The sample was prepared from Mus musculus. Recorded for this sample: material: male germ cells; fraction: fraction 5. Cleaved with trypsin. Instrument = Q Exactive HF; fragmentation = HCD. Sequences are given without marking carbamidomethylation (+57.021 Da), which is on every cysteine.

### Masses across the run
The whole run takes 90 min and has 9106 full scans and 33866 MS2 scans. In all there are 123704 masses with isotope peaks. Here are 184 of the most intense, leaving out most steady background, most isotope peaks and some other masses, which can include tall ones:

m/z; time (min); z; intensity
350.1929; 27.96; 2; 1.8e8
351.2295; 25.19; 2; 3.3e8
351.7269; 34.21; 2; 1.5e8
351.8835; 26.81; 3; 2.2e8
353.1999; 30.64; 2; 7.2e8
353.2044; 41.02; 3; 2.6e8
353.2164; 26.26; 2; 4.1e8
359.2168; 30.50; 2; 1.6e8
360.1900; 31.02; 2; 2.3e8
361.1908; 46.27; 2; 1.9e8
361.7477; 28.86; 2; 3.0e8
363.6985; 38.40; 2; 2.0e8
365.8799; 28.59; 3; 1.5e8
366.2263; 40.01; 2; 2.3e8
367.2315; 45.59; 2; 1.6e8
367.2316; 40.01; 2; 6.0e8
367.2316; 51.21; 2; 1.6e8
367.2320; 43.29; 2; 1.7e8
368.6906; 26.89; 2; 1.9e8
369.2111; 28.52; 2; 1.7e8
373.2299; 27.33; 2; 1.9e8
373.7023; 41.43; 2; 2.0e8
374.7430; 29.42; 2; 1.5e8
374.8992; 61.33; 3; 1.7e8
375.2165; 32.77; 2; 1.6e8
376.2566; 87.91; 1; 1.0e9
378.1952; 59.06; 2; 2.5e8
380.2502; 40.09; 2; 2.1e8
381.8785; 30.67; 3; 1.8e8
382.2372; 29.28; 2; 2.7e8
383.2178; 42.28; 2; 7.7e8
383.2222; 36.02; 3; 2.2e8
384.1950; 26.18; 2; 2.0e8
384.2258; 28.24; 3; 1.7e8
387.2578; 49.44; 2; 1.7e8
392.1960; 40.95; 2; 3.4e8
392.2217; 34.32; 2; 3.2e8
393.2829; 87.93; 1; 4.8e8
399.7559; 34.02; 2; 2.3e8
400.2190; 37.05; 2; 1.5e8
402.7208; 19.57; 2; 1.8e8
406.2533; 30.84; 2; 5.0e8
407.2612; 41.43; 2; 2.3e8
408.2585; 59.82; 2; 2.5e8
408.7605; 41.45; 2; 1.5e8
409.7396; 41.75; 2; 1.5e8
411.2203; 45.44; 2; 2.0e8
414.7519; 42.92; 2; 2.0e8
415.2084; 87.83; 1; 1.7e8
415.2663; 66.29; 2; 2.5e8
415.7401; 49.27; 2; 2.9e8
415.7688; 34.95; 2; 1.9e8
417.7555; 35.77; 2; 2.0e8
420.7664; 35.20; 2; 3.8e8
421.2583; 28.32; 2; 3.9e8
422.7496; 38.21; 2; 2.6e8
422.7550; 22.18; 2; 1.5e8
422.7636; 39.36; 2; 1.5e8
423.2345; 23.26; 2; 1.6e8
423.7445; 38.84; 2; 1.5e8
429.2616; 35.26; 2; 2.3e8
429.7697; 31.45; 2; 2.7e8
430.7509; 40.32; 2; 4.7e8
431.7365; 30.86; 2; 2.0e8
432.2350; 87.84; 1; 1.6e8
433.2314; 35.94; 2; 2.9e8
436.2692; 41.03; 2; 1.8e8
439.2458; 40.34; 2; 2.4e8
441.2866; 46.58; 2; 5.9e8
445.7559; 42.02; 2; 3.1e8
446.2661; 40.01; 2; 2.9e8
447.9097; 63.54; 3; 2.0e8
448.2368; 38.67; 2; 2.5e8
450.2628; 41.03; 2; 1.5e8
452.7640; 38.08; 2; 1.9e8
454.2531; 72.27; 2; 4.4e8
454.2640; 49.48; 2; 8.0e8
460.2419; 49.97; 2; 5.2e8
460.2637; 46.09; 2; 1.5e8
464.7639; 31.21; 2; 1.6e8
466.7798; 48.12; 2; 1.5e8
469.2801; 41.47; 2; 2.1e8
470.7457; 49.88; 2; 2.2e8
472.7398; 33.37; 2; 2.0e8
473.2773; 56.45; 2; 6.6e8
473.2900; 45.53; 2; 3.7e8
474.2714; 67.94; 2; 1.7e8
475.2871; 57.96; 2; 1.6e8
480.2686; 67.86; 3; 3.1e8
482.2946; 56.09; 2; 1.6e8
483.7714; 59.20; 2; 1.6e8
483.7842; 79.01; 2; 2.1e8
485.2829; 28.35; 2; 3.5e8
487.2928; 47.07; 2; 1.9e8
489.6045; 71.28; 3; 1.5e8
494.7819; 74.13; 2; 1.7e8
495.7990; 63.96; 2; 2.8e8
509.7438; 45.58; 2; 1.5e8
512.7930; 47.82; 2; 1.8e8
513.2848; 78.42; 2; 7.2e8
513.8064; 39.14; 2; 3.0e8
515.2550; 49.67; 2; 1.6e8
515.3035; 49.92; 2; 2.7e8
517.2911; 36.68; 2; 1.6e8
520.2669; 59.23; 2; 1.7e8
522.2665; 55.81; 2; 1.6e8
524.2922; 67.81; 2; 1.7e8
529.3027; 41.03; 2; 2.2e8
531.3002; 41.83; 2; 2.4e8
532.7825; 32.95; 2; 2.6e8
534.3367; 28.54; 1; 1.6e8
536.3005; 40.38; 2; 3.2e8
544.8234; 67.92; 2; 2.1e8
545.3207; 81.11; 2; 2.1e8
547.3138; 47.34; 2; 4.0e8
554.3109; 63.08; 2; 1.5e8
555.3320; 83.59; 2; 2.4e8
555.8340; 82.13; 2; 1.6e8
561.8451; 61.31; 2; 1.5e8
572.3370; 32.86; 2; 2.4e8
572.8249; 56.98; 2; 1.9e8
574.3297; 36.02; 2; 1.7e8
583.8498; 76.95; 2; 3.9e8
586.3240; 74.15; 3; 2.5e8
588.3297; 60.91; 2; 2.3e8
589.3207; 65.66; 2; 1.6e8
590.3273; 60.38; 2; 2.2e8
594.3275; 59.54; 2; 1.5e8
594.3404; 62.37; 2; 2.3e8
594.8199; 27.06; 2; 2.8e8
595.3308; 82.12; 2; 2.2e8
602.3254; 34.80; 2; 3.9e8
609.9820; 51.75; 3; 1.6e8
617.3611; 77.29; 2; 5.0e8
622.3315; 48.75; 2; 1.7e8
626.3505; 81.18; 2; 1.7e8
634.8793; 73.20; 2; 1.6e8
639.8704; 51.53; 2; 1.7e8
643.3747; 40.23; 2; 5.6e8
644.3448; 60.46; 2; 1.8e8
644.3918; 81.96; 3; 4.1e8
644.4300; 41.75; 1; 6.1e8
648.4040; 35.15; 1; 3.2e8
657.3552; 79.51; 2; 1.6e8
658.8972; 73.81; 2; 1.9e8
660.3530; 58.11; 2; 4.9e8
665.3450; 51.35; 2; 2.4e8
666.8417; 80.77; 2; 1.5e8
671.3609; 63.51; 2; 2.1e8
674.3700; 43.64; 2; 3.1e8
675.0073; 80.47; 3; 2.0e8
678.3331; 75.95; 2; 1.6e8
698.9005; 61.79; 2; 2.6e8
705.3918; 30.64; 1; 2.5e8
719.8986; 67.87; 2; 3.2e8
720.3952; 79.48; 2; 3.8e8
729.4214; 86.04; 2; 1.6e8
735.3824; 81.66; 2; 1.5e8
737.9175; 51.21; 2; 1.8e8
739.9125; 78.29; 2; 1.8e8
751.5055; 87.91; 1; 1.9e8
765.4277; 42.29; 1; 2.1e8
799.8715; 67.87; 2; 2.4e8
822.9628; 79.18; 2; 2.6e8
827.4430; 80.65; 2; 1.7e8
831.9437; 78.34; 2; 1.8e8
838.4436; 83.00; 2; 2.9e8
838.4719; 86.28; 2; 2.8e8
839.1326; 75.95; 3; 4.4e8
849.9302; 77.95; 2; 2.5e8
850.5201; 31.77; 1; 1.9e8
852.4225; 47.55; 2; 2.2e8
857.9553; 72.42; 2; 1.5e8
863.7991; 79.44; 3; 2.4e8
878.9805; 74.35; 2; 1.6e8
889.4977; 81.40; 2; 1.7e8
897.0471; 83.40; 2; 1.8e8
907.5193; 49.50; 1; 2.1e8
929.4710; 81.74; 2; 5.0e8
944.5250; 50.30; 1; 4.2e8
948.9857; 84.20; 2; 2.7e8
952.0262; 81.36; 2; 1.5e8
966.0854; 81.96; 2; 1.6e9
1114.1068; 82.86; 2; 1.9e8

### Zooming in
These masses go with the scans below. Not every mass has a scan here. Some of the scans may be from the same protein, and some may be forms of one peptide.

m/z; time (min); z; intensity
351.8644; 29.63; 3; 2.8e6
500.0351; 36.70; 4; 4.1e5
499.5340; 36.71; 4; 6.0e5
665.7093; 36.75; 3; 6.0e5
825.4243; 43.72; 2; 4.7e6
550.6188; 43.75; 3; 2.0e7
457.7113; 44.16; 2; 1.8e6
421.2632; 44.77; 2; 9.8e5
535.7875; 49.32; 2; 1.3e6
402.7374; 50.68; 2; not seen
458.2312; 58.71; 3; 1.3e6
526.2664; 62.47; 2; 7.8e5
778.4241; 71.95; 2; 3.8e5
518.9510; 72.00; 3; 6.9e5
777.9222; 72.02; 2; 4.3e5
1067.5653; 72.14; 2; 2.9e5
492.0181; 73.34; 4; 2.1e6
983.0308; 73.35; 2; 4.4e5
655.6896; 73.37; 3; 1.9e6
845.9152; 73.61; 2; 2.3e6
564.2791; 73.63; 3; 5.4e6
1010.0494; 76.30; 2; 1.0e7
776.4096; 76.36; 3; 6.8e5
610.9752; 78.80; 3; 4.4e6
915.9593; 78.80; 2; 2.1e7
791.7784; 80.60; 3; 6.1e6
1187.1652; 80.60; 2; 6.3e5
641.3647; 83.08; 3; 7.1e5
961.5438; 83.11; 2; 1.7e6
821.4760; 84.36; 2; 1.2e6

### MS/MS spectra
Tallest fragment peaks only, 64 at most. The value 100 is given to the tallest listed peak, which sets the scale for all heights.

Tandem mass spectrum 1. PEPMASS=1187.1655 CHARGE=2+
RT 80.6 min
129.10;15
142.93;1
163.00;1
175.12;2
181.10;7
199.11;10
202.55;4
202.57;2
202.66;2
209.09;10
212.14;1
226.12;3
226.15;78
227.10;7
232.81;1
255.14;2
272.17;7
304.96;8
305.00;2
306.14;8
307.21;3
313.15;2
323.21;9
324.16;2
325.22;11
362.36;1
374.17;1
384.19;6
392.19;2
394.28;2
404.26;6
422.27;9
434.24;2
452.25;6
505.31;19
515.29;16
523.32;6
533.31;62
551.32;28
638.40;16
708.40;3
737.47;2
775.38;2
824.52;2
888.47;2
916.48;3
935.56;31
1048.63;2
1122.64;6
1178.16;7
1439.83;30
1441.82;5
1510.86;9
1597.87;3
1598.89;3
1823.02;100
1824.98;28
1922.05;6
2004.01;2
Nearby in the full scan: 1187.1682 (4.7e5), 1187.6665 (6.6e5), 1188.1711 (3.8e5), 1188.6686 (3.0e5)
Candidates: {"EPPKVPQSAPFFIPTVPGLVPR": "confident"}
From: WD repeat domain 36 (Wdr36, Q3TAQ9)
Labelled peaks: 175.12 is y1, 199.11 is a2, 209.09 is b2-18, 226.12 is int. PQ, 226.15 is int. PK, 227.10 is b2, 255.14 is y2-17, 272.17 is y2, 306.14 is b3-18, 313.15 is int. PQS, 323.21 is int. PPK, 324.16 is b3, 325.22 is int. PKV, 384.19 is int. PQSA, 392.19 is int. PFF, 422.27 is int. PPKV, 434.24 is b4-18, 452.25 is b4, 523.32 is a5, 533.31 is b5-18, 551.32 is b5, 638.40 is y6, 737.47 is y7, 916.48 is b9-18, 935.56 is y9, 1048.63 is y10, 1122.64 is y21^2+, 1178.16 is parent-18^2+, 1439.83 is y13, 1510.86 is y14, 1823.02 is y17, 1922.05 is y18

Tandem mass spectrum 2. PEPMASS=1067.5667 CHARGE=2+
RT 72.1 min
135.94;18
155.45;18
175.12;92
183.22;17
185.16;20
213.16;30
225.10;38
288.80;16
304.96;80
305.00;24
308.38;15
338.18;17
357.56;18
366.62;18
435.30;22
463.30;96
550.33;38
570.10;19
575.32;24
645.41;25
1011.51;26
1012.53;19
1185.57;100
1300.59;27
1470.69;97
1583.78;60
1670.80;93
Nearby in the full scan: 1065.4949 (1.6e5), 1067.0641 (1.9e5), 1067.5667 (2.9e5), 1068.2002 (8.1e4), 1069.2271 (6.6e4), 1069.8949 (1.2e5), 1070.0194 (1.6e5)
Candidates: {"VLIHSLGLDSSPNMMLLHR selected as M+1": "probable"}
From: WD repeat domain 36 (Wdr36, Q3TAQ9)
Labelled peaks: 175.12 is y1, 185.16 is a2, 213.16 is b2, 225.10 is int. HS, 338.18 is int. IHS, 435.30 is a4, 463.30 is b4, 550.33 is b5, 645.41 is b6-18, 1011.51 is y8, 1185.57 is y10, 1300.59 is y11, 1470.69 is y13, 1583.78 is y14, 1670.80 is y15

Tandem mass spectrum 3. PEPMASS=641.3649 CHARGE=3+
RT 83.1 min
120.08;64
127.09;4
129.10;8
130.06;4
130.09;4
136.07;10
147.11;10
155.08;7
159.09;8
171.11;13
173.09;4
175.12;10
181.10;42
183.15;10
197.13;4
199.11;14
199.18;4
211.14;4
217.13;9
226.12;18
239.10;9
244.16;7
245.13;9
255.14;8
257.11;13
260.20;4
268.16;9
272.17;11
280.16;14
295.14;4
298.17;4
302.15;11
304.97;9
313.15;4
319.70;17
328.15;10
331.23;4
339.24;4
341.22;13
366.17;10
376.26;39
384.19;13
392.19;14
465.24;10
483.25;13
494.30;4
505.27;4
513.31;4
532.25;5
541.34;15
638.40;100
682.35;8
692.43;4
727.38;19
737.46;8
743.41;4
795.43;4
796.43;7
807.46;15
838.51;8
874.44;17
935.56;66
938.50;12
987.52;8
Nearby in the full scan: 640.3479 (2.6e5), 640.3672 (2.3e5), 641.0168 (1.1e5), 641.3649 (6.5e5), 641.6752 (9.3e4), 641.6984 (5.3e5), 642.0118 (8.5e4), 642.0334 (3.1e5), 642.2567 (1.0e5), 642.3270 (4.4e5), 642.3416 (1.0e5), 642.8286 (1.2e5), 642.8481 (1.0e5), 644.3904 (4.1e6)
Compared with scan 1, the neutral mass is about 451.24 Da lighter. Recurring here: scan 1's y1, y2, y6, y7 and y9.
Candidates: {"VPQSAPFFIPTVPGLVPR": "confident"}
From: WD repeat domain 36 (Wdr36, Q3TAQ9)
Labelled peaks: 120.08 is imm(F), 127.09 is int. PG-28, 155.08 is int. PG, 171.11 is int. GL, 175.12 is y1, 181.10 is int. PT-18, 183.15 is int. IP-28, 197.13 is b2, 199.11 is int. PT, 211.14 is int. IP, 217.13 is int. PF-28, 226.12 is int. PQ, 245.13 is int. PF, 255.14 is y2-17, 268.16 is int. PGL, 272.17 is y2, 280.16 is int. PTV-18, 295.14 is int. FF, 298.17 is int. PTV, 313.15 is int. PQS, 319.70 is y6^2+, 384.19 is int. PQSA, 392.19 is int. PFF, 465.24 is b5-18, 483.25 is b5, 505.27 is int. PFFI, 541.34 is y5, 638.40 is y6, 727.38 is b7, 737.46 is y7, 838.51 is y8, 874.44 is b8, 935.56 is y9, 987.52 is b9

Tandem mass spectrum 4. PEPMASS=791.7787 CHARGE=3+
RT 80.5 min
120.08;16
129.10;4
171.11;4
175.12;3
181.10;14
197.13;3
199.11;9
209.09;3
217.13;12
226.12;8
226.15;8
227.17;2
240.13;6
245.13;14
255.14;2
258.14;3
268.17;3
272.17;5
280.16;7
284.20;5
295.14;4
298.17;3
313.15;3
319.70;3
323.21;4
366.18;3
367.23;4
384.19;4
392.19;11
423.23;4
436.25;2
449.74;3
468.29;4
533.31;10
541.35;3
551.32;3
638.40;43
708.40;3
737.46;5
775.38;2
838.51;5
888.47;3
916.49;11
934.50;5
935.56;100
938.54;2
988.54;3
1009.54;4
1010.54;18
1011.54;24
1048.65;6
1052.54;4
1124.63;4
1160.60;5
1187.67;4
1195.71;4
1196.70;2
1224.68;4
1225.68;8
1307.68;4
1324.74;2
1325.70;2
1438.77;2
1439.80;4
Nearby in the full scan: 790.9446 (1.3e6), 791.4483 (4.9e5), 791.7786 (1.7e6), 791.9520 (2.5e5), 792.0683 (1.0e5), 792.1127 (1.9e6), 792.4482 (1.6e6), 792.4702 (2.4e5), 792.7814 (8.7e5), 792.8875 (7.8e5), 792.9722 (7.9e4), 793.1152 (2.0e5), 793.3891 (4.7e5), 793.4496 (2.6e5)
The same neutral mass as scan 1, in a different charge state and at about the same time. The peaks in common include that scan's b5, y1, y2, y6, y7, y9 and y10.
Candidates: {"EPPKVPQSAPFFIPTVPGLVPR": "confident"}
From: WD repeat domain 36 (Wdr36, Q3TAQ9)
Labelled peaks: 120.08 is imm(F), 171.11 is int. GL, 175.12 is y1, 197.13 is int. VP, 199.11 is a2, 209.09 is b2-18, 217.13 is int. PF-28, 226.12 is int. PQ, 226.15 is int. PK, 245.13 is int. PF, 255.14 is y2-17, 268.17 is int. PGL, 272.17 is y2, 280.16 is int. PTV-18, 295.14 is int. PQS-18, 298.17 is int. PTV, 313.15 is int. PQS, 319.70 is y6^2+, 323.21 is int. PPK, 367.23 is int. VPGL, 384.19 is int. PQSA, 392.19 is int. PFF, 423.23 is b8-18^2+, 468.29 is y9^2+, 533.31 is b5-18, 551.32 is b5, 638.40 is y6, 737.46 is y7, 838.51 is y8, 916.49 is b9-18, 934.50 is b9, 935.56 is y9, 1048.65 is y10, 1160.60 is b11-18, 1195.71 is y11, 1307.68 is b12-18, 1438.77 is b13

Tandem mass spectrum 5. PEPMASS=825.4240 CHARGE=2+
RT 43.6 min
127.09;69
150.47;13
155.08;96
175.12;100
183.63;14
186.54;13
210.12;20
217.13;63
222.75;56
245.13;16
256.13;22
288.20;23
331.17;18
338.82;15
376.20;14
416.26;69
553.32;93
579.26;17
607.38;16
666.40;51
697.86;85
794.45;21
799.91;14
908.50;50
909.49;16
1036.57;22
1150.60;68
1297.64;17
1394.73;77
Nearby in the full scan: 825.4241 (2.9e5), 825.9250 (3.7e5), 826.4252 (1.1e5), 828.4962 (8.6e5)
Candidates: {"GPTPFNQNQLHQLR": "confident"}
From: SWI/SNF-related matrix-associated actin-dependent regulator of chromatin subfamily A member 4 (Smarca4, Q3TKT4)
Labelled peaks: 127.09 is a2, 155.08 is b2, 175.12 is y1, 217.13 is int. PF-28, 245.13 is int. PF, 256.13 is b3, 288.20 is y2, 416.26 is y3, 553.32 is y4, 666.40 is y5, 697.86 is y11^2+, 794.45 is y6, 908.50 is y7, 1036.57 is y8, 1150.60 is y9, 1394.73 is y11

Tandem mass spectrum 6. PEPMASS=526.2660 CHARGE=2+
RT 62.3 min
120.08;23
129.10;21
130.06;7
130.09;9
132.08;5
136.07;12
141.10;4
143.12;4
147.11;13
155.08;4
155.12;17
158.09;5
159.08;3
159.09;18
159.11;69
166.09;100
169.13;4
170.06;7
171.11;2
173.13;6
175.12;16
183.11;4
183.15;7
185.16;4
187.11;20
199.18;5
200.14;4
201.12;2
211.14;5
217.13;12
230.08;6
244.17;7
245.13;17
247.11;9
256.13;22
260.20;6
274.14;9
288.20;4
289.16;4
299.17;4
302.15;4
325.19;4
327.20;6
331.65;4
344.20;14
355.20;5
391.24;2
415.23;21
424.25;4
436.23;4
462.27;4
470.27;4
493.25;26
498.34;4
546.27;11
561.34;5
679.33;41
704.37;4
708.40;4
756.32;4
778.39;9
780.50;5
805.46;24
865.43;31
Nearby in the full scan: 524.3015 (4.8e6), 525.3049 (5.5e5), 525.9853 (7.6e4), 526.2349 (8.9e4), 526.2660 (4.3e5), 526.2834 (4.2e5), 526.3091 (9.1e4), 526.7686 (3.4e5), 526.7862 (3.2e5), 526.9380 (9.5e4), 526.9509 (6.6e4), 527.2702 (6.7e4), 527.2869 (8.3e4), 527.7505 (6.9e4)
Candidates: {"SVSVWGFGGR": "confident"}
From: Queuine tRNA-ribosyltransferase accessory subunit 2 (Qtrt2, B8ZXI1)
Labelled peaks: 120.08 is imm(F), 158.09 is y1-17, 159.09 is imm(W), 159.11 is a2, 175.12 is y1, 187.11 is b2, 256.13 is b3-18, 274.14 is b3, 289.16 is y3, 331.65 is y6-17^2+, 355.20 is b4-18, 436.23 is y4, 493.25 is y5, 679.33 is y6, 778.39 is y7, 865.43 is y8

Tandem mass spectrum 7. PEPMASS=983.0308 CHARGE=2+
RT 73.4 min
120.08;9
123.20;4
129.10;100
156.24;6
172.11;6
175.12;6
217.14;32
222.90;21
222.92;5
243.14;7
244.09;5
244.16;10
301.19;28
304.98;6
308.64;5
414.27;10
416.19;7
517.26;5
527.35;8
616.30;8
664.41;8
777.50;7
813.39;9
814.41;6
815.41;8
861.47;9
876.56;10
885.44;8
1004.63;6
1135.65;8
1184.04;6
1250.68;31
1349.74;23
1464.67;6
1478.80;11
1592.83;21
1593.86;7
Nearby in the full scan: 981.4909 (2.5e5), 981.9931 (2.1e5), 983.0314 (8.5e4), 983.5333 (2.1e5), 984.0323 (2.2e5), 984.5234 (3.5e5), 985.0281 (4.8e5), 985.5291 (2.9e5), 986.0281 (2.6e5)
Candidates: {"MIKNEVDMQVLHLLGPK": "confident"}
From: Glutamine--tRNA ligase (Qars1, Q8BML9)
Labelled peaks: 129.10 is y1-18, 217.14 is a2, 243.14 is int. KN, 244.09 is int. NE, 244.16 is y2, 301.19 is y3, 414.27 is y4, 527.35 is y5, 616.30 is b5, 664.41 is y6, 777.50 is y7, 813.39 is b7-17, 861.47 is b15^2+, 876.56 is y8, 1004.63 is y9, 1135.65 is y10, 1250.68 is y11, 1349.74 is y12, 1478.80 is y13, 1592.83 is y14

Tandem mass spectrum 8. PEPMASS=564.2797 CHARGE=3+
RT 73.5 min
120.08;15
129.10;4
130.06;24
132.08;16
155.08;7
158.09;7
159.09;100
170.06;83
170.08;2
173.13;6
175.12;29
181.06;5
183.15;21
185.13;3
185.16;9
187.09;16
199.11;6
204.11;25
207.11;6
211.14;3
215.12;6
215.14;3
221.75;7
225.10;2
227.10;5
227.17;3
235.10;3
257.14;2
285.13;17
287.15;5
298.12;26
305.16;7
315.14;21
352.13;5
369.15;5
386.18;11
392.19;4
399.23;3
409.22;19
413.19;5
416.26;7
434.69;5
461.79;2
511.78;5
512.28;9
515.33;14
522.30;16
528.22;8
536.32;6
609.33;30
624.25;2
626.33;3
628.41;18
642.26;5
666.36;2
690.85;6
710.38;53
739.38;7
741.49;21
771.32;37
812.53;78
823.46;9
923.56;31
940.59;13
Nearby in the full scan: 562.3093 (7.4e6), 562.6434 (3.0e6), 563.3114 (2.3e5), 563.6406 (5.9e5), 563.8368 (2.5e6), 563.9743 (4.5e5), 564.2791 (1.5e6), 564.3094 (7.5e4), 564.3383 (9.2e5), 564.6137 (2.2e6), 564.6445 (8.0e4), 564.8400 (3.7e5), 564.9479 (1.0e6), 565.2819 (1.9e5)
Candidates: {"FHQDWGPITSISFR": "confident"}
From: WD repeat domain 36 (Wdr36, Q3TAQ9)
Labelled peaks: 120.08 is imm(F), 158.09 is y1-17, 159.09 is imm(W), 175.12 is y1, 257.14 is a2, 285.13 is b2, 305.16 is y2-17, 392.19 is y3-17, 409.22 is y3, 413.19 is b3, 434.69 is b7^2+, 522.30 is y4, 528.22 is b4, 609.33 is y5, 710.38 is y6, 771.32 is b6, 823.46 is y7
Probable second peptide in the scan: WQALLVQIR (2+), giving 315.14 is b2, 386.18 is b3, 416.26 is y3, 515.33 is y4, 628.41 is y5, 741.49 is y6, 812.53 is y7, 940.59 is y8

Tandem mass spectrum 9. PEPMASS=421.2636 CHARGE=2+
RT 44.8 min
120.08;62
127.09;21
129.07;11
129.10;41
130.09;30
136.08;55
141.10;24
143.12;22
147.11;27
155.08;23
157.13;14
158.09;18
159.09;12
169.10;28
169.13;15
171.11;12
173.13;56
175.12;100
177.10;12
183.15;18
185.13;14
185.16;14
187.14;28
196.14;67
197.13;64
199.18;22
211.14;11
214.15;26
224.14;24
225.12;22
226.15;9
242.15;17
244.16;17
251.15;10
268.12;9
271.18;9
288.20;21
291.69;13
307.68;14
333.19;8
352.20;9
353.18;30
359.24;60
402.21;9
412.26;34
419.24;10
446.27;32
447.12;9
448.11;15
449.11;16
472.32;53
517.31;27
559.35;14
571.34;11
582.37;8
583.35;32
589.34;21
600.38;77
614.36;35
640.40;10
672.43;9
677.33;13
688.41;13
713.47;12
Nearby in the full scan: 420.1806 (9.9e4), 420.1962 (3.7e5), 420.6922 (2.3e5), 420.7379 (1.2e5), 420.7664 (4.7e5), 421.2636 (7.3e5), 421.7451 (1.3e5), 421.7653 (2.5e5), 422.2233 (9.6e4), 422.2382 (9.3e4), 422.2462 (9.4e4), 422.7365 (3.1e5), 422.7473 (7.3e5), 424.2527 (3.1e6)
Candidates: unassigned

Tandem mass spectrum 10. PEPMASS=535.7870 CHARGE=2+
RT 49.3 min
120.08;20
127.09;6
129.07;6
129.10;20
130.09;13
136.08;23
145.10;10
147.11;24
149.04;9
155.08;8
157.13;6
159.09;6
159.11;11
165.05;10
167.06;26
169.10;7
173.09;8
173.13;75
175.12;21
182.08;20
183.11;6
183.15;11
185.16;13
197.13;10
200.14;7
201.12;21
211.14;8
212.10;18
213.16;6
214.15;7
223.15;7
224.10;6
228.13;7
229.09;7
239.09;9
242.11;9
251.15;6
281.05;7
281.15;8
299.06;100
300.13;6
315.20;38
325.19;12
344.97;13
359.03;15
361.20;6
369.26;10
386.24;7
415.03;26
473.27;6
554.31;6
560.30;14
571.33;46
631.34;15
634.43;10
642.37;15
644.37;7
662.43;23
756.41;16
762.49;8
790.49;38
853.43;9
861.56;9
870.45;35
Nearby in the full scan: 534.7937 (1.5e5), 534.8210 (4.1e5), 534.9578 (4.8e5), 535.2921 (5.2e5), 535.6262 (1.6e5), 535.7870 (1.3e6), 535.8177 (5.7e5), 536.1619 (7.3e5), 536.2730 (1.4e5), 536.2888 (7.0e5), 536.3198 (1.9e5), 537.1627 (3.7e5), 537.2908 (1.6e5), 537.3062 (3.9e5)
Candidates: {"SLNNAPLWR": "confident"}
From: Zinc finger ZZ-type and EF-hand domain-containing protein 1 (Zzef1, Q5SSH7)
Labelled peaks: 159.09 is imm(W), 173.13 is a2, 175.12 is y1, 183.11 is b2-18, 201.12 is b2, 300.13 is int. NNA, 361.20 is y2, 554.31 is y4-17, 571.33 is y4, 642.37 is y5, 756.41 is y6, 853.43 is y7-17, 870.45 is y7
Probable second peptide in the scan: ATSLLTQSGLASSAPAK (3+), giving 147.11 is y1, 173.09 is b2, 315.20 is y3, 386.24 is y4, 473.27 is y5, 560.30 is y6, 631.34 is y7

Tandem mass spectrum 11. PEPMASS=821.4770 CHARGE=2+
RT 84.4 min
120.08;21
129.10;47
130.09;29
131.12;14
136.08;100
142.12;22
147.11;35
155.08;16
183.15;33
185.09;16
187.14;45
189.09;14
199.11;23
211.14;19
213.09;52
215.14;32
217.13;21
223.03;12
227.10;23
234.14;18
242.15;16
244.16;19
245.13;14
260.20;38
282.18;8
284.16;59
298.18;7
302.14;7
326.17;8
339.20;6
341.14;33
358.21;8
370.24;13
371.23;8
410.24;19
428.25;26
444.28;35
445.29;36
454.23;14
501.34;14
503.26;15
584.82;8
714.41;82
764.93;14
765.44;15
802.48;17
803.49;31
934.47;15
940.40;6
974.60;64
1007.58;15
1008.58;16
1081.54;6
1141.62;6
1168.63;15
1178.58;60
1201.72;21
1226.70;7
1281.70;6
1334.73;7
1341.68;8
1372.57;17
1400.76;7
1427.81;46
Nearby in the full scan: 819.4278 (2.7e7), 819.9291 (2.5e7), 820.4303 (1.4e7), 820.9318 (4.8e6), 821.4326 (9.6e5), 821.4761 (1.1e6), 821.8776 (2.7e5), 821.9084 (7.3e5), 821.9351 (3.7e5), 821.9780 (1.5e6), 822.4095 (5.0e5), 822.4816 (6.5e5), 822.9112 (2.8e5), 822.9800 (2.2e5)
Candidates: unidentified

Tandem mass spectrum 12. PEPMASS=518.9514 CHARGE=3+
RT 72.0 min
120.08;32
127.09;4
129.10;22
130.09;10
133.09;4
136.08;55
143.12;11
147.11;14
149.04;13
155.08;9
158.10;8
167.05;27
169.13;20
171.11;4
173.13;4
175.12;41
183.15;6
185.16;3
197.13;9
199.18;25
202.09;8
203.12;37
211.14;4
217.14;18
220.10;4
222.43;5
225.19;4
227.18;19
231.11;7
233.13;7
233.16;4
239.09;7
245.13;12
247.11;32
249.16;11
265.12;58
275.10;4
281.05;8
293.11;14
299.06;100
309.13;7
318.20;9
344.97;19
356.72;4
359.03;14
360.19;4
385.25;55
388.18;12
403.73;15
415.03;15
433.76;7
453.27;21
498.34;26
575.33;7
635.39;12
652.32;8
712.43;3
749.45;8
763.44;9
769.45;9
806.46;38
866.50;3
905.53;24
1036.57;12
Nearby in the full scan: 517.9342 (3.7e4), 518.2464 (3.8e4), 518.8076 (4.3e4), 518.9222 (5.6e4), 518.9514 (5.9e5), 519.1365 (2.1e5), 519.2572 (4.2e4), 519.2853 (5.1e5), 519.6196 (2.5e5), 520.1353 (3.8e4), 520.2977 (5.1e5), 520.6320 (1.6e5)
Candidates: {"EYLLMVGNHLPLR": "confident"}
From: Tudor domain-containing protein 5 (Tdrd5, Q5VCS6)
Labelled peaks: 136.08 is imm(Y), 175.12 is y1, 265.12 is a2, 275.10 is b2-18, 293.11 is b2, 309.13 is int. GNH, 318.20 is y5^2+, 385.25 is y3, 388.18 is b3-18, 403.73 is y7^2+, 453.27 is y8^2+, 498.34 is y4, 575.33 is y10^2+, 635.39 is y5, 749.45 is y6, 806.46 is y7, 905.53 is y8, 1036.57 is y9

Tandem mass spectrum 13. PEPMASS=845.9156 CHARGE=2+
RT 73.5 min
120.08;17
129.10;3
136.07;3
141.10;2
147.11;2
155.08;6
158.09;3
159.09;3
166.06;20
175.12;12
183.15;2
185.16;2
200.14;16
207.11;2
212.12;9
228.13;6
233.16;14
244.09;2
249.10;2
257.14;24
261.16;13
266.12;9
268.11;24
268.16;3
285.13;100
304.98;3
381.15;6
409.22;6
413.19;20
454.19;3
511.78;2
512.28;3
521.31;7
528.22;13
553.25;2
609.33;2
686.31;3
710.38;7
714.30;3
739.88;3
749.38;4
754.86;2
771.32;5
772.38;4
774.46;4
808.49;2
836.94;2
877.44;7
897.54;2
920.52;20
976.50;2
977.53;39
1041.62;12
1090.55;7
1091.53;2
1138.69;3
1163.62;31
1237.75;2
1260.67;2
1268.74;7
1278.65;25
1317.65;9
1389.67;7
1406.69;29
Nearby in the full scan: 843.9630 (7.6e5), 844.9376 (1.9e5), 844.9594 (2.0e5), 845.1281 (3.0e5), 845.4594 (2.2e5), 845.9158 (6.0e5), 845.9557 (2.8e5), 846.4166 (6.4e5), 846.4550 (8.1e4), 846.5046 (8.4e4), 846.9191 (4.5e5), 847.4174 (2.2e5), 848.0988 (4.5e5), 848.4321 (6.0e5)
Same neutral mass as scan 8, at another charge and at about the same time. Recurring here: scan 8's b2, b3, b4, b6, y1, y3, y5 and y6.
Candidates: {"FHQDWGPITSISFR": "confident"}
From: WD repeat domain 36 (Wdr36, Q3TAQ9)
Labelled peaks: 120.08 is imm(F), 155.08 is int. GP, 158.09 is y1-17, 159.09 is imm(W), 175.12 is y1, 244.09 is int. QD, 257.14 is a2, 266.12 is int. HQ, 268.16 is int. GPI, 285.13 is b2, 381.15 is int. HQD, 409.22 is y3, 413.19 is b3, 528.22 is b4, 609.33 is y5, 710.38 is y6, 714.30 is b5, 771.32 is b6, 772.38 is y13^2+, 920.52 is y8, 977.53 is y9, 1163.62 is y10, 1278.65 is y11, 1389.67 is y12-17, 1406.69 is y12

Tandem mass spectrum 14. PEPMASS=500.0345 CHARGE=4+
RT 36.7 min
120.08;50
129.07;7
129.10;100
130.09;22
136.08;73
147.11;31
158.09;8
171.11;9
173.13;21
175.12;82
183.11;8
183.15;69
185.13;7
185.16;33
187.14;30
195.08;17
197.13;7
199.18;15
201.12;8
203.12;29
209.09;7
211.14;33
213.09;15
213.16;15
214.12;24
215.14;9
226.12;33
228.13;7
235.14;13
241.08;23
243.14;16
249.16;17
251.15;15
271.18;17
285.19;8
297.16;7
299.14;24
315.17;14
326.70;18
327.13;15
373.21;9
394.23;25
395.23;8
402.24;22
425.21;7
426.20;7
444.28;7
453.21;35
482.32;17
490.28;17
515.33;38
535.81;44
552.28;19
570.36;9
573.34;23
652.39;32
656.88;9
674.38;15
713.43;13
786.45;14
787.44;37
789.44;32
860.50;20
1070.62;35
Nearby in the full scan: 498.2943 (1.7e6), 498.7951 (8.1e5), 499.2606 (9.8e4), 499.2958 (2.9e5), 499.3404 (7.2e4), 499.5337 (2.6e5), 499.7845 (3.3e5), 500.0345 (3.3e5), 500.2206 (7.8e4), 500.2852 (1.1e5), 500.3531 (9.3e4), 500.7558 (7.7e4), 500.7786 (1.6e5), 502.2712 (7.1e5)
Candidates: {"QEGGVVINKPIAHHLLNR selected as M+2": "confident"}
From: AP-4 complex subunit beta-1 (Ap4b1, Q9WV76)
Labelled peaks: 158.09 is y1-17, 175.12 is y1, 214.12 is int. GGV, 241.08 is b2-17, 326.70 is y5^2+, 395.23 is y6^2+, 402.24 is y3, 453.21 is b5-18, 515.33 is y4, 535.81 is y9^2+, 552.28 is b6-18, 652.39 is y5, 656.88 is y11^2+, 713.43 is y12^2+, 789.44 is y6, 860.50 is y7, 1070.62 is y9

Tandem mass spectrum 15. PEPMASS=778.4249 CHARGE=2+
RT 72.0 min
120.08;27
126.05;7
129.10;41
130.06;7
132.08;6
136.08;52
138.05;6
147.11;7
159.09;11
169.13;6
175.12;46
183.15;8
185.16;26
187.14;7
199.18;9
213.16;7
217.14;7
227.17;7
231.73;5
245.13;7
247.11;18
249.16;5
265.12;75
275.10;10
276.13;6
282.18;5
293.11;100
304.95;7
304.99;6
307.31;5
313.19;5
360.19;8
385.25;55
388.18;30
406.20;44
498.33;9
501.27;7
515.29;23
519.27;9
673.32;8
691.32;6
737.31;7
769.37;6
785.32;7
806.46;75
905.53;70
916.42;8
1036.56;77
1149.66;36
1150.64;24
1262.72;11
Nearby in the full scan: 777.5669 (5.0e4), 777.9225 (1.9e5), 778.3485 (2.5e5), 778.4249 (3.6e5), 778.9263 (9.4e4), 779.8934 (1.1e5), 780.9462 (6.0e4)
Candidates: {"EYLLMVGNHLPLR selected as M+1": "confident"}
From: Tudor domain-containing protein 5 (Tdrd5, Q5VCS6)
Labelled peaks: 136.08 is imm(Y), 175.12 is y1, 199.18 is int. LL-28, 217.14 is int. LM-28, 227.17 is int. LL, 245.13 is int. LM, 265.12 is a2, 275.10 is b2-18, 293.11 is b2, 385.25 is y3, 388.18 is b3-18, 406.20 is b3, 498.33 is y4, 501.27 is b4-18, 519.27 is b4, 806.46 is y7, 905.53 is y8, 1036.56 is y9, 1149.66 is y10, 1262.72 is y11

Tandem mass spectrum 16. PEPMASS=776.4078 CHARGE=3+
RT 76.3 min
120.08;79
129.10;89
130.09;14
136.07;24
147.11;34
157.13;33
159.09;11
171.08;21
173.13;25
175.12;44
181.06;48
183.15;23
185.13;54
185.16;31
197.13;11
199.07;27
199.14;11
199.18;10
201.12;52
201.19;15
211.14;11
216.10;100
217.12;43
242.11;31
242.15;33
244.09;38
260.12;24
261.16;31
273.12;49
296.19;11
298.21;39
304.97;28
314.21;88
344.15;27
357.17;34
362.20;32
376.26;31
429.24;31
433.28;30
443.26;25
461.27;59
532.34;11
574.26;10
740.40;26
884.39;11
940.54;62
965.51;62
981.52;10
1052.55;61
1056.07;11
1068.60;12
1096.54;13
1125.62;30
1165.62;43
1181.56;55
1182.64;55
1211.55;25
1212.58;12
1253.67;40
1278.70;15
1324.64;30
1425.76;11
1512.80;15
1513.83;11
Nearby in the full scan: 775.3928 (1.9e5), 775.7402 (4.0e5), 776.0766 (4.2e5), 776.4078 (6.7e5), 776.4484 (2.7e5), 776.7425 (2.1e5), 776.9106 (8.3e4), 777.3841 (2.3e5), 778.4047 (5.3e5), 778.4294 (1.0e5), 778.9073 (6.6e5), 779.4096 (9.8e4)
Candidates: {"SQGAIDQLSFILSPQHQISQK selected as M+2": "confident"}
From: Tudor domain-containing protein 5 (Tdrd5, Q5VCS6)
Labelled peaks: 120.08 is imm(F), 129.10 is y1-18, 130.09 is y1-17, 147.11 is y1, 199.07 is b2-17, 216.10 is b2, 242.15 is int. GAI, 273.12 is b3, 296.19 is int. ILS-18, 314.21 is int. ILS, 344.15 is b4, 357.17 is int. IDQ, 362.20 is y3, 461.27 is int. LSFI, 740.40 is y6, 965.51 is y8, 1052.55 is y9, 1165.62 is y10, 1278.70 is y11, 1425.76 is y12, 1512.80 is y13

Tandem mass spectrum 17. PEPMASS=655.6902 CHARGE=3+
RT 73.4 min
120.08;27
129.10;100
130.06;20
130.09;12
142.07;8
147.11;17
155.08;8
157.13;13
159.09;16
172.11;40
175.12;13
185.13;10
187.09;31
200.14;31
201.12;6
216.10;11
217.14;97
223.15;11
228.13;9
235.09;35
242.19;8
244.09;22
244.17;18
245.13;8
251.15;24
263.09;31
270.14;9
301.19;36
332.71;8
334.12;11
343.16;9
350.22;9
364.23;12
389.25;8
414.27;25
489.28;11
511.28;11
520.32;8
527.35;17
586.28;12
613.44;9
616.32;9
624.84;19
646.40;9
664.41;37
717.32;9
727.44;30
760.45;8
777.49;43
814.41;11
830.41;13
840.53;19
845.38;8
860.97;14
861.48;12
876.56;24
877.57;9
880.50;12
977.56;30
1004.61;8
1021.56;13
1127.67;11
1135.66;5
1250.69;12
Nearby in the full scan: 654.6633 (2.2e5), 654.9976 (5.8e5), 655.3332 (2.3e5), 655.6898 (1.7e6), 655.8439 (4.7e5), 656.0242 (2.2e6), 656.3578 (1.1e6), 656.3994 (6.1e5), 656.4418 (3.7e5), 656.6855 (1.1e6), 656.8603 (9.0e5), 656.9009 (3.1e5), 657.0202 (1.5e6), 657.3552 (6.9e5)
The same neutral mass as scan 7, at another charge and at about the same time. Shared peaks include that scan's y4, y5, y6, y7, y8, y9, y10 and y11.
Candidates: {"MIKNEVDMQVLHLLGPK": "confident"}
From: Glutamine--tRNA ligase (Qars1, Q8BML9)
Labelled peaks: 129.10 is y1-18, 130.09 is y1-17, 147.11 is y1, 217.14 is a2, 244.17 is y2, 245.13 is b2, 301.19 is y3, 332.71 is y6^2+, 343.16 is int. NEV, 350.22 is int. VLH, 364.23 is int. LHL, 389.25 is y7^2+, 414.27 is y4, 527.35 is y5, 586.28 is b10-17^2+, 616.32 is b5, 664.41 is y6, 777.49 is y7, 830.41 is b7, 860.97 is y15^2+, 876.56 is y8, 1004.61 is y9, 1135.66 is y10, 1250.69 is y11

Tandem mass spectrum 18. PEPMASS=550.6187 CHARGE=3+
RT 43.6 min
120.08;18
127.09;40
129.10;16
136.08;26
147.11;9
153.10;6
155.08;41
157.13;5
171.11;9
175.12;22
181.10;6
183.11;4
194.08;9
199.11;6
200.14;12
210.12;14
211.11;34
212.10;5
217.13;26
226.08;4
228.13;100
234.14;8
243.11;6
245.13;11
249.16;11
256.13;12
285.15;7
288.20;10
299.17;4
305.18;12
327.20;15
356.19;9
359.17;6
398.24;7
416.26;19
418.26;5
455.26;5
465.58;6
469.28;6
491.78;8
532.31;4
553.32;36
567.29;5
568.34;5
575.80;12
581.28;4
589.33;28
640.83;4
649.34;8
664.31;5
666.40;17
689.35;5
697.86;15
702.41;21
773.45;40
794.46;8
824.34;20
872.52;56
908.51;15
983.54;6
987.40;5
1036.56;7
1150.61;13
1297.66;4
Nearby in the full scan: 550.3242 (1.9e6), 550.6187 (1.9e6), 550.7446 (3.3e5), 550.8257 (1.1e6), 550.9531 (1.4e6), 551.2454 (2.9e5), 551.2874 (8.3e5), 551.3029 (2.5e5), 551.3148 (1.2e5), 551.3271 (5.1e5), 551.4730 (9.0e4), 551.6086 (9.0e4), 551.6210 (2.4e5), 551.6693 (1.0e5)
The same neutral mass as scan 5, in a different charge state and at about the same time. The peaks in common include that scan's y3, y4, y5, y6, y7, y8, y9 and y11^2+.
Candidates: {"GPTPFNQNQLHQLR": "confident"}
From: SWI/SNF-related matrix-associated actin-dependent regulator of chromatin subfamily A member 4 (Smarca4, Q3TKT4)
Labelled peaks: 120.08 is imm(F), 127.09 is a2, 155.08 is b2, 171.11 is int. PT-28, 175.12 is y1, 181.10 is int. PT-18, 199.11 is int. PT, 217.13 is int. PF-28, 228.13 is a3, 243.11 is int. NQ, 245.13 is int. PF, 256.13 is b3, 288.20 is y2, 356.19 is int. NQL, 359.17 is int. PFN, 416.26 is y3, 465.58 is y11^3+, 553.32 is y4, 567.29 is y9-17^2+, 575.80 is y9^2+, 640.83 is y10-17^2+, 649.34 is y10^2+, 666.40 is y5, 689.35 is y11-17^2+, 697.86 is y11^2+, 794.46 is y6, 908.51 is y7, 1036.56 is y8, 1150.61 is y9, 1297.66 is y10

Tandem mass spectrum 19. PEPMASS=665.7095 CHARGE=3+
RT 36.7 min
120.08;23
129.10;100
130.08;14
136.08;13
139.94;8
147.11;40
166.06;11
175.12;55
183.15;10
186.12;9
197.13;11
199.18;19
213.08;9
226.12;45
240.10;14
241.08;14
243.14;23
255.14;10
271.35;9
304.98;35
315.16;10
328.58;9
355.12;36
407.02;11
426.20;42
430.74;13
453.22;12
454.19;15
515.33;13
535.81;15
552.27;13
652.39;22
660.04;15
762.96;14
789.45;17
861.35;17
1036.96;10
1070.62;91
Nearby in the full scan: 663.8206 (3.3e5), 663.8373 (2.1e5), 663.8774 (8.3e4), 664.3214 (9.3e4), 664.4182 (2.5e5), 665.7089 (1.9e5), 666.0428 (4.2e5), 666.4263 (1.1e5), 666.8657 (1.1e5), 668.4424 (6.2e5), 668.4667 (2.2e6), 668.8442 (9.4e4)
Candidates: {"QEGGVVINKPIAHHLLNR": "probable"}
From: AP-4 complex subunit beta-1 (Ap4b1, Q9WV76)
Labelled peaks: 175.12 is y1, 240.10 is b2-18, 241.08 is b2-17, 243.14 is int. NK, 355.12 is b4-17, 430.74 is y7^2+, 454.19 is b5-17, 515.33 is y4, 535.81 is y9^2+, 652.39 is y5, 660.04 is parent-17^3+, 762.96 is y13^2+, 789.45 is y6, 1070.62 is y9

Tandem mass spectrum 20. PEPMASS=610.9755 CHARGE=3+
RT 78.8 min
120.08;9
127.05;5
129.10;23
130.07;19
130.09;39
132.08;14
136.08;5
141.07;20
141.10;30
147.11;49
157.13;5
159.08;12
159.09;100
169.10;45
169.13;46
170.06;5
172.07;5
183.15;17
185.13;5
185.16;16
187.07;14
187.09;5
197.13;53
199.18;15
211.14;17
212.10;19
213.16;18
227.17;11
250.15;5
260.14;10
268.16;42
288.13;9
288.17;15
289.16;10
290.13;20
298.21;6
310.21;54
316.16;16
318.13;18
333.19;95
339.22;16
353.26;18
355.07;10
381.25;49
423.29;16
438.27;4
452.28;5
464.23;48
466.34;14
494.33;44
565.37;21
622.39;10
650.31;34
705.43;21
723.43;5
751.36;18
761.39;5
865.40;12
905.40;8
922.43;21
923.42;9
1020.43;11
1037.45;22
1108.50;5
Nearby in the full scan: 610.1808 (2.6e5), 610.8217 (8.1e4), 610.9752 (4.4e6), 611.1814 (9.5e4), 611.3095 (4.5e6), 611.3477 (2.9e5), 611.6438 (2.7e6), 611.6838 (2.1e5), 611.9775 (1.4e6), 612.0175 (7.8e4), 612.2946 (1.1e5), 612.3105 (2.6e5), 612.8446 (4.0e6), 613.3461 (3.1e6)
Candidates: {"APVLLAGTADGNTWMWK": "confident"}
From: Angio-associated migratory cell protein (Aamp, J3QN89)
Labelled peaks: 129.10 is y1-18, 130.09 is y1-17, 141.07 is int. GT-18, 141.10 is a2, 147.11 is y1, 157.13 is int. LA-28, 159.08 is int. GT, 159.09 is imm(W), 169.10 is b2, 169.13 is int. PV-28, 172.07 is int. GN, 185.13 is int. LA, 185.16 is int. VL-28, 187.07 is int. AD, 197.13 is int. PV, 199.18 is int. LL-28, 213.16 is int. VL, 227.17 is int. LL, 250.15 is b3-18, 260.14 is int. TW-28, 268.16 is b3, 288.13 is int. TW, 290.13 is int. WM-28, 298.21 is int. LLA, 310.21 is int. PVL, 316.16 is y2-17, 318.13 is int. WM, 333.19 is y2, 353.26 is a4, 381.25 is b4, 423.29 is int. PVLL, 464.23 is y3, 466.34 is a5, 494.33 is b5, 565.37 is b6, 622.39 is b7, 650.31 is y4, 705.43 is b8-18, 723.43 is b8, 751.36 is y5, 865.40 is y6, 905.40 is y7-17, 922.43 is y7, 1020.43 is y8-17, 1037.45 is y8

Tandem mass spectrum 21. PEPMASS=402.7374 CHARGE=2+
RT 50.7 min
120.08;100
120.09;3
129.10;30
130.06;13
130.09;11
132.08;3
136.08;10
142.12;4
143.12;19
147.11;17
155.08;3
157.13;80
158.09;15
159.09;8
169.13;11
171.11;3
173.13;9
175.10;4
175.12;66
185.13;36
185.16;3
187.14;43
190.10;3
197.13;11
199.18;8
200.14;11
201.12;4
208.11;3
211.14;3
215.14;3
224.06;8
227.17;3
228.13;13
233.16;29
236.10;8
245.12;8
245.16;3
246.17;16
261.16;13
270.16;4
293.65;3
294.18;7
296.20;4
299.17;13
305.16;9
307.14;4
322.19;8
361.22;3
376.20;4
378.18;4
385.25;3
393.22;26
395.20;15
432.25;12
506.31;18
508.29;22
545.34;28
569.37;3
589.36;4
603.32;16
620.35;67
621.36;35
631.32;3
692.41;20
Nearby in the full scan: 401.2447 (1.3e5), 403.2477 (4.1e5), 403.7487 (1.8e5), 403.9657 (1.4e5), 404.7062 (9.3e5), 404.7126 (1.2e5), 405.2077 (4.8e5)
Candidates: {"ALNLAFR": "confident"}
From: Histone lysine demethylase PHF8 (Phf8, Q80TJ7)
Labelled peaks: 120.08 is imm(F), 157.13 is a2, 158.09 is y1-17, 175.12 is y1, 185.13 is b2, 200.14 is int. LN-28, 228.13 is int. LN, 299.17 is b3, 305.16 is y2-17, 322.19 is y2, 376.20 is y3-17, 393.22 is y3, 506.31 is y4, 603.32 is y5-17, 620.35 is y5

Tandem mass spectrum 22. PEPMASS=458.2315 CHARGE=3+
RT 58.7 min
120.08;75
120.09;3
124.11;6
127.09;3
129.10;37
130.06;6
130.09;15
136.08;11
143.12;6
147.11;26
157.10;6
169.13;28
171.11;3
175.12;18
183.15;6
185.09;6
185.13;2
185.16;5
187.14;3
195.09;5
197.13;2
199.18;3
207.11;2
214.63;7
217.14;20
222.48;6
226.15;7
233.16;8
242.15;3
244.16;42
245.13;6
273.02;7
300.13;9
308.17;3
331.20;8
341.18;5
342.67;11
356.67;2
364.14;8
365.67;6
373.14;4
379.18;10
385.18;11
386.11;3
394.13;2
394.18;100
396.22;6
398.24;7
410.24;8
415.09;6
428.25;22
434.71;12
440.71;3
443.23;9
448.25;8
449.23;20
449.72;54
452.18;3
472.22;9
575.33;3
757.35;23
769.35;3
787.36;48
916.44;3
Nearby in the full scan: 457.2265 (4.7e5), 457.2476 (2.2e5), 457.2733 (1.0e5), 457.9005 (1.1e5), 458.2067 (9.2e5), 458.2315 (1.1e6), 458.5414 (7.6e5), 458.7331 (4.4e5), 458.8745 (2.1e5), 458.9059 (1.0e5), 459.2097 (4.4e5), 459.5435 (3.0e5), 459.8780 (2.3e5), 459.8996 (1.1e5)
Candidates: {"KKNSDDAPWSPK": "possible", "KKNSDDAWPSPK": "unlikely"}
From: Histone lysine demethylase PHF8 (Phf8, Q80TJ7), if the peptide is right
Labelled peaks, assuming the first: 129.10 is b2^2+, 130.09 is y1-17, 147.11 is y1, 157.10 is y3-18^2+, 226.15 is y2-18, 244.16 is y2, 331.20 is y3

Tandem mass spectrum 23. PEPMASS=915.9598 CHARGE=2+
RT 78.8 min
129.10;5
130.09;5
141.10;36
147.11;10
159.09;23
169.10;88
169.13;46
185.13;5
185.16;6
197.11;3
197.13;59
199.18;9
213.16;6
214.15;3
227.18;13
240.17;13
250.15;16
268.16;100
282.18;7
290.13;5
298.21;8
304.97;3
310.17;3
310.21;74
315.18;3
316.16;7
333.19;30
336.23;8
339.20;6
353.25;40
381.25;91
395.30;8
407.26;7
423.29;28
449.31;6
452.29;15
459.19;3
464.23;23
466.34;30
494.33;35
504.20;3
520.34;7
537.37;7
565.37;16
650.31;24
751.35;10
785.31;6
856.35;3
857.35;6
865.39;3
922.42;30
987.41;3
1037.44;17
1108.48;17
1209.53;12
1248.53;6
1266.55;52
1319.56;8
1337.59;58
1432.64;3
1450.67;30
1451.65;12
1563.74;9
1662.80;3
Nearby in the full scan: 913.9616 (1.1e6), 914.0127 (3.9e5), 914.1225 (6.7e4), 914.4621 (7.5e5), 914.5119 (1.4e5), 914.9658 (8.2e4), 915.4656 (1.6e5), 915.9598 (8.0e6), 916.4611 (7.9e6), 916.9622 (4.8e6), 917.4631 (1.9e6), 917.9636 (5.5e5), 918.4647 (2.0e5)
Same neutral mass as scan 20, at another charge and at about the same time. Recurring here: that scan's y1, y2, y3, y4, y5, y6, y7 and y8.
Candidates: {"APVLLAGTADGNTWMWK": "confident"}
From: Angio-associated migratory cell protein (Aamp, J3QN89)
Labelled peaks: 129.10 is y1-18, 130.09 is y1-17, 141.10 is a2, 147.11 is y1, 159.09 is imm(W), 169.10 is b2, 169.13 is int. PV-28, 185.13 is int. LA, 185.16 is int. VL-28, 197.13 is int. PV, 199.18 is int. LL-28, 213.16 is int. VL, 227.18 is int. LL, 240.17 is a3, 250.15 is b3-18, 268.16 is b3, 298.21 is int. LLA, 310.21 is int. PVL, 315.18 is y2-18, 316.16 is y2-17, 333.19 is y2, 353.25 is a4, 381.25 is b4, 423.29 is int. PVLL, 464.23 is y3, 466.34 is a5, 494.33 is b5, 504.20 is int. WMW, 537.37 is a6, 565.37 is b6, 650.31 is y4, 751.35 is y5, 865.39 is y6, 922.42 is y7, 1037.44 is y8, 1108.48 is y9, 1209.53 is y10, 1248.53 is y11-18, 1266.55 is y11, 1319.56 is y12-18, 1337.59 is y12, 1450.67 is y13, 1563.74 is y14

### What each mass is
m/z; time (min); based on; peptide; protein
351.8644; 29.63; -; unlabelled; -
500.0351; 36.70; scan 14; QEGGVVINKPIAHHLLNR selected as M+2; Ap4b1
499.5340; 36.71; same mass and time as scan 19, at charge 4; QEGGVVINKPIAHHLLNR; Ap4b1
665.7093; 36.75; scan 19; QEGGVVINKPIAHHLLNR; Ap4b1
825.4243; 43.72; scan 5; GPTPFNQNQLHQLR; Smarca4
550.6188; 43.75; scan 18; GPTPFNQNQLHQLR; Smarca4
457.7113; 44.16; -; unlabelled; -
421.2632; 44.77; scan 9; unlabelled; -
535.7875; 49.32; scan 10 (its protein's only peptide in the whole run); SLNNAPLWR; Zzef1 (rests on one peptide)
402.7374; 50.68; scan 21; ALNLAFR; Phf8
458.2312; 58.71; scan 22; KKNSDDAPWSPK (uncertain); Phf8, if the peptide is right
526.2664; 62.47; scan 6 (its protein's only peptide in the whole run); SVSVWGFGGR; Qtrt2 (rests on one peptide)
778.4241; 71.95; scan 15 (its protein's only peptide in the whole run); EYLLMVGNHLPLR selected as M+1; Tdrd5 (rests on one peptide)
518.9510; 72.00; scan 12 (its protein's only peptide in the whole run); EYLLMVGNHLPLR; Tdrd5 (rests on one peptide)
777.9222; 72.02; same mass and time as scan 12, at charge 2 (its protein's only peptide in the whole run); EYLLMVGNHLPLR; Tdrd5 (rests on one peptide)
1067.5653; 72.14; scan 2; VLIHSLGLDSSPNMMLLHR selected as M+1; Wdr36
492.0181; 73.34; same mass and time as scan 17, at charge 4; MIKNEVDMQVLHLLGPK; Qars1
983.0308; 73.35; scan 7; MIKNEVDMQVLHLLGPK; Qars1
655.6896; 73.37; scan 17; MIKNEVDMQVLHLLGPK; Qars1
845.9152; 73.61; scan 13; FHQDWGPITSISFR; Wdr36
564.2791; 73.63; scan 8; FHQDWGPITSISFR; Wdr36
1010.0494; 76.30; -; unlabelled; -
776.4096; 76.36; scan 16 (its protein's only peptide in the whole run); SQGAIDQLSFILSPQHQISQK selected as M+2; Tdrd5 (rests on one peptide)
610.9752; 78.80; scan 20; APVLLAGTADGNTWMWK; Aamp
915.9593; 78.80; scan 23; APVLLAGTADGNTWMWK; Aamp
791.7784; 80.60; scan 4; EPPKVPQSAPFFIPTVPGLVPR; Wdr36
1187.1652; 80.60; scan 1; EPPKVPQSAPFFIPTVPGLVPR; Wdr36
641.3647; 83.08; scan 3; VPQSAPFFIPTVPGLVPR; Wdr36
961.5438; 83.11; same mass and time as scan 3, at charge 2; VPQSAPFFIPTVPGLVPR; Wdr36
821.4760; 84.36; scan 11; unlabelled; -

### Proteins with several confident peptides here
- Scans 1, 2, 3, 4, 8 and 13: 4 peptides of WD repeat domain 36 (Wdr36, Q3TAQ9). These scans cover residues 232-245, 520-538 and 727-748 of its 899 residues.
- Scans 12, 15 and 16: 2 peptides of Tudor domain-containing protein 5 (Tdrd5, Q5VCS6). These scans cover residues 34-46 and 976-996 of its 1040 residues.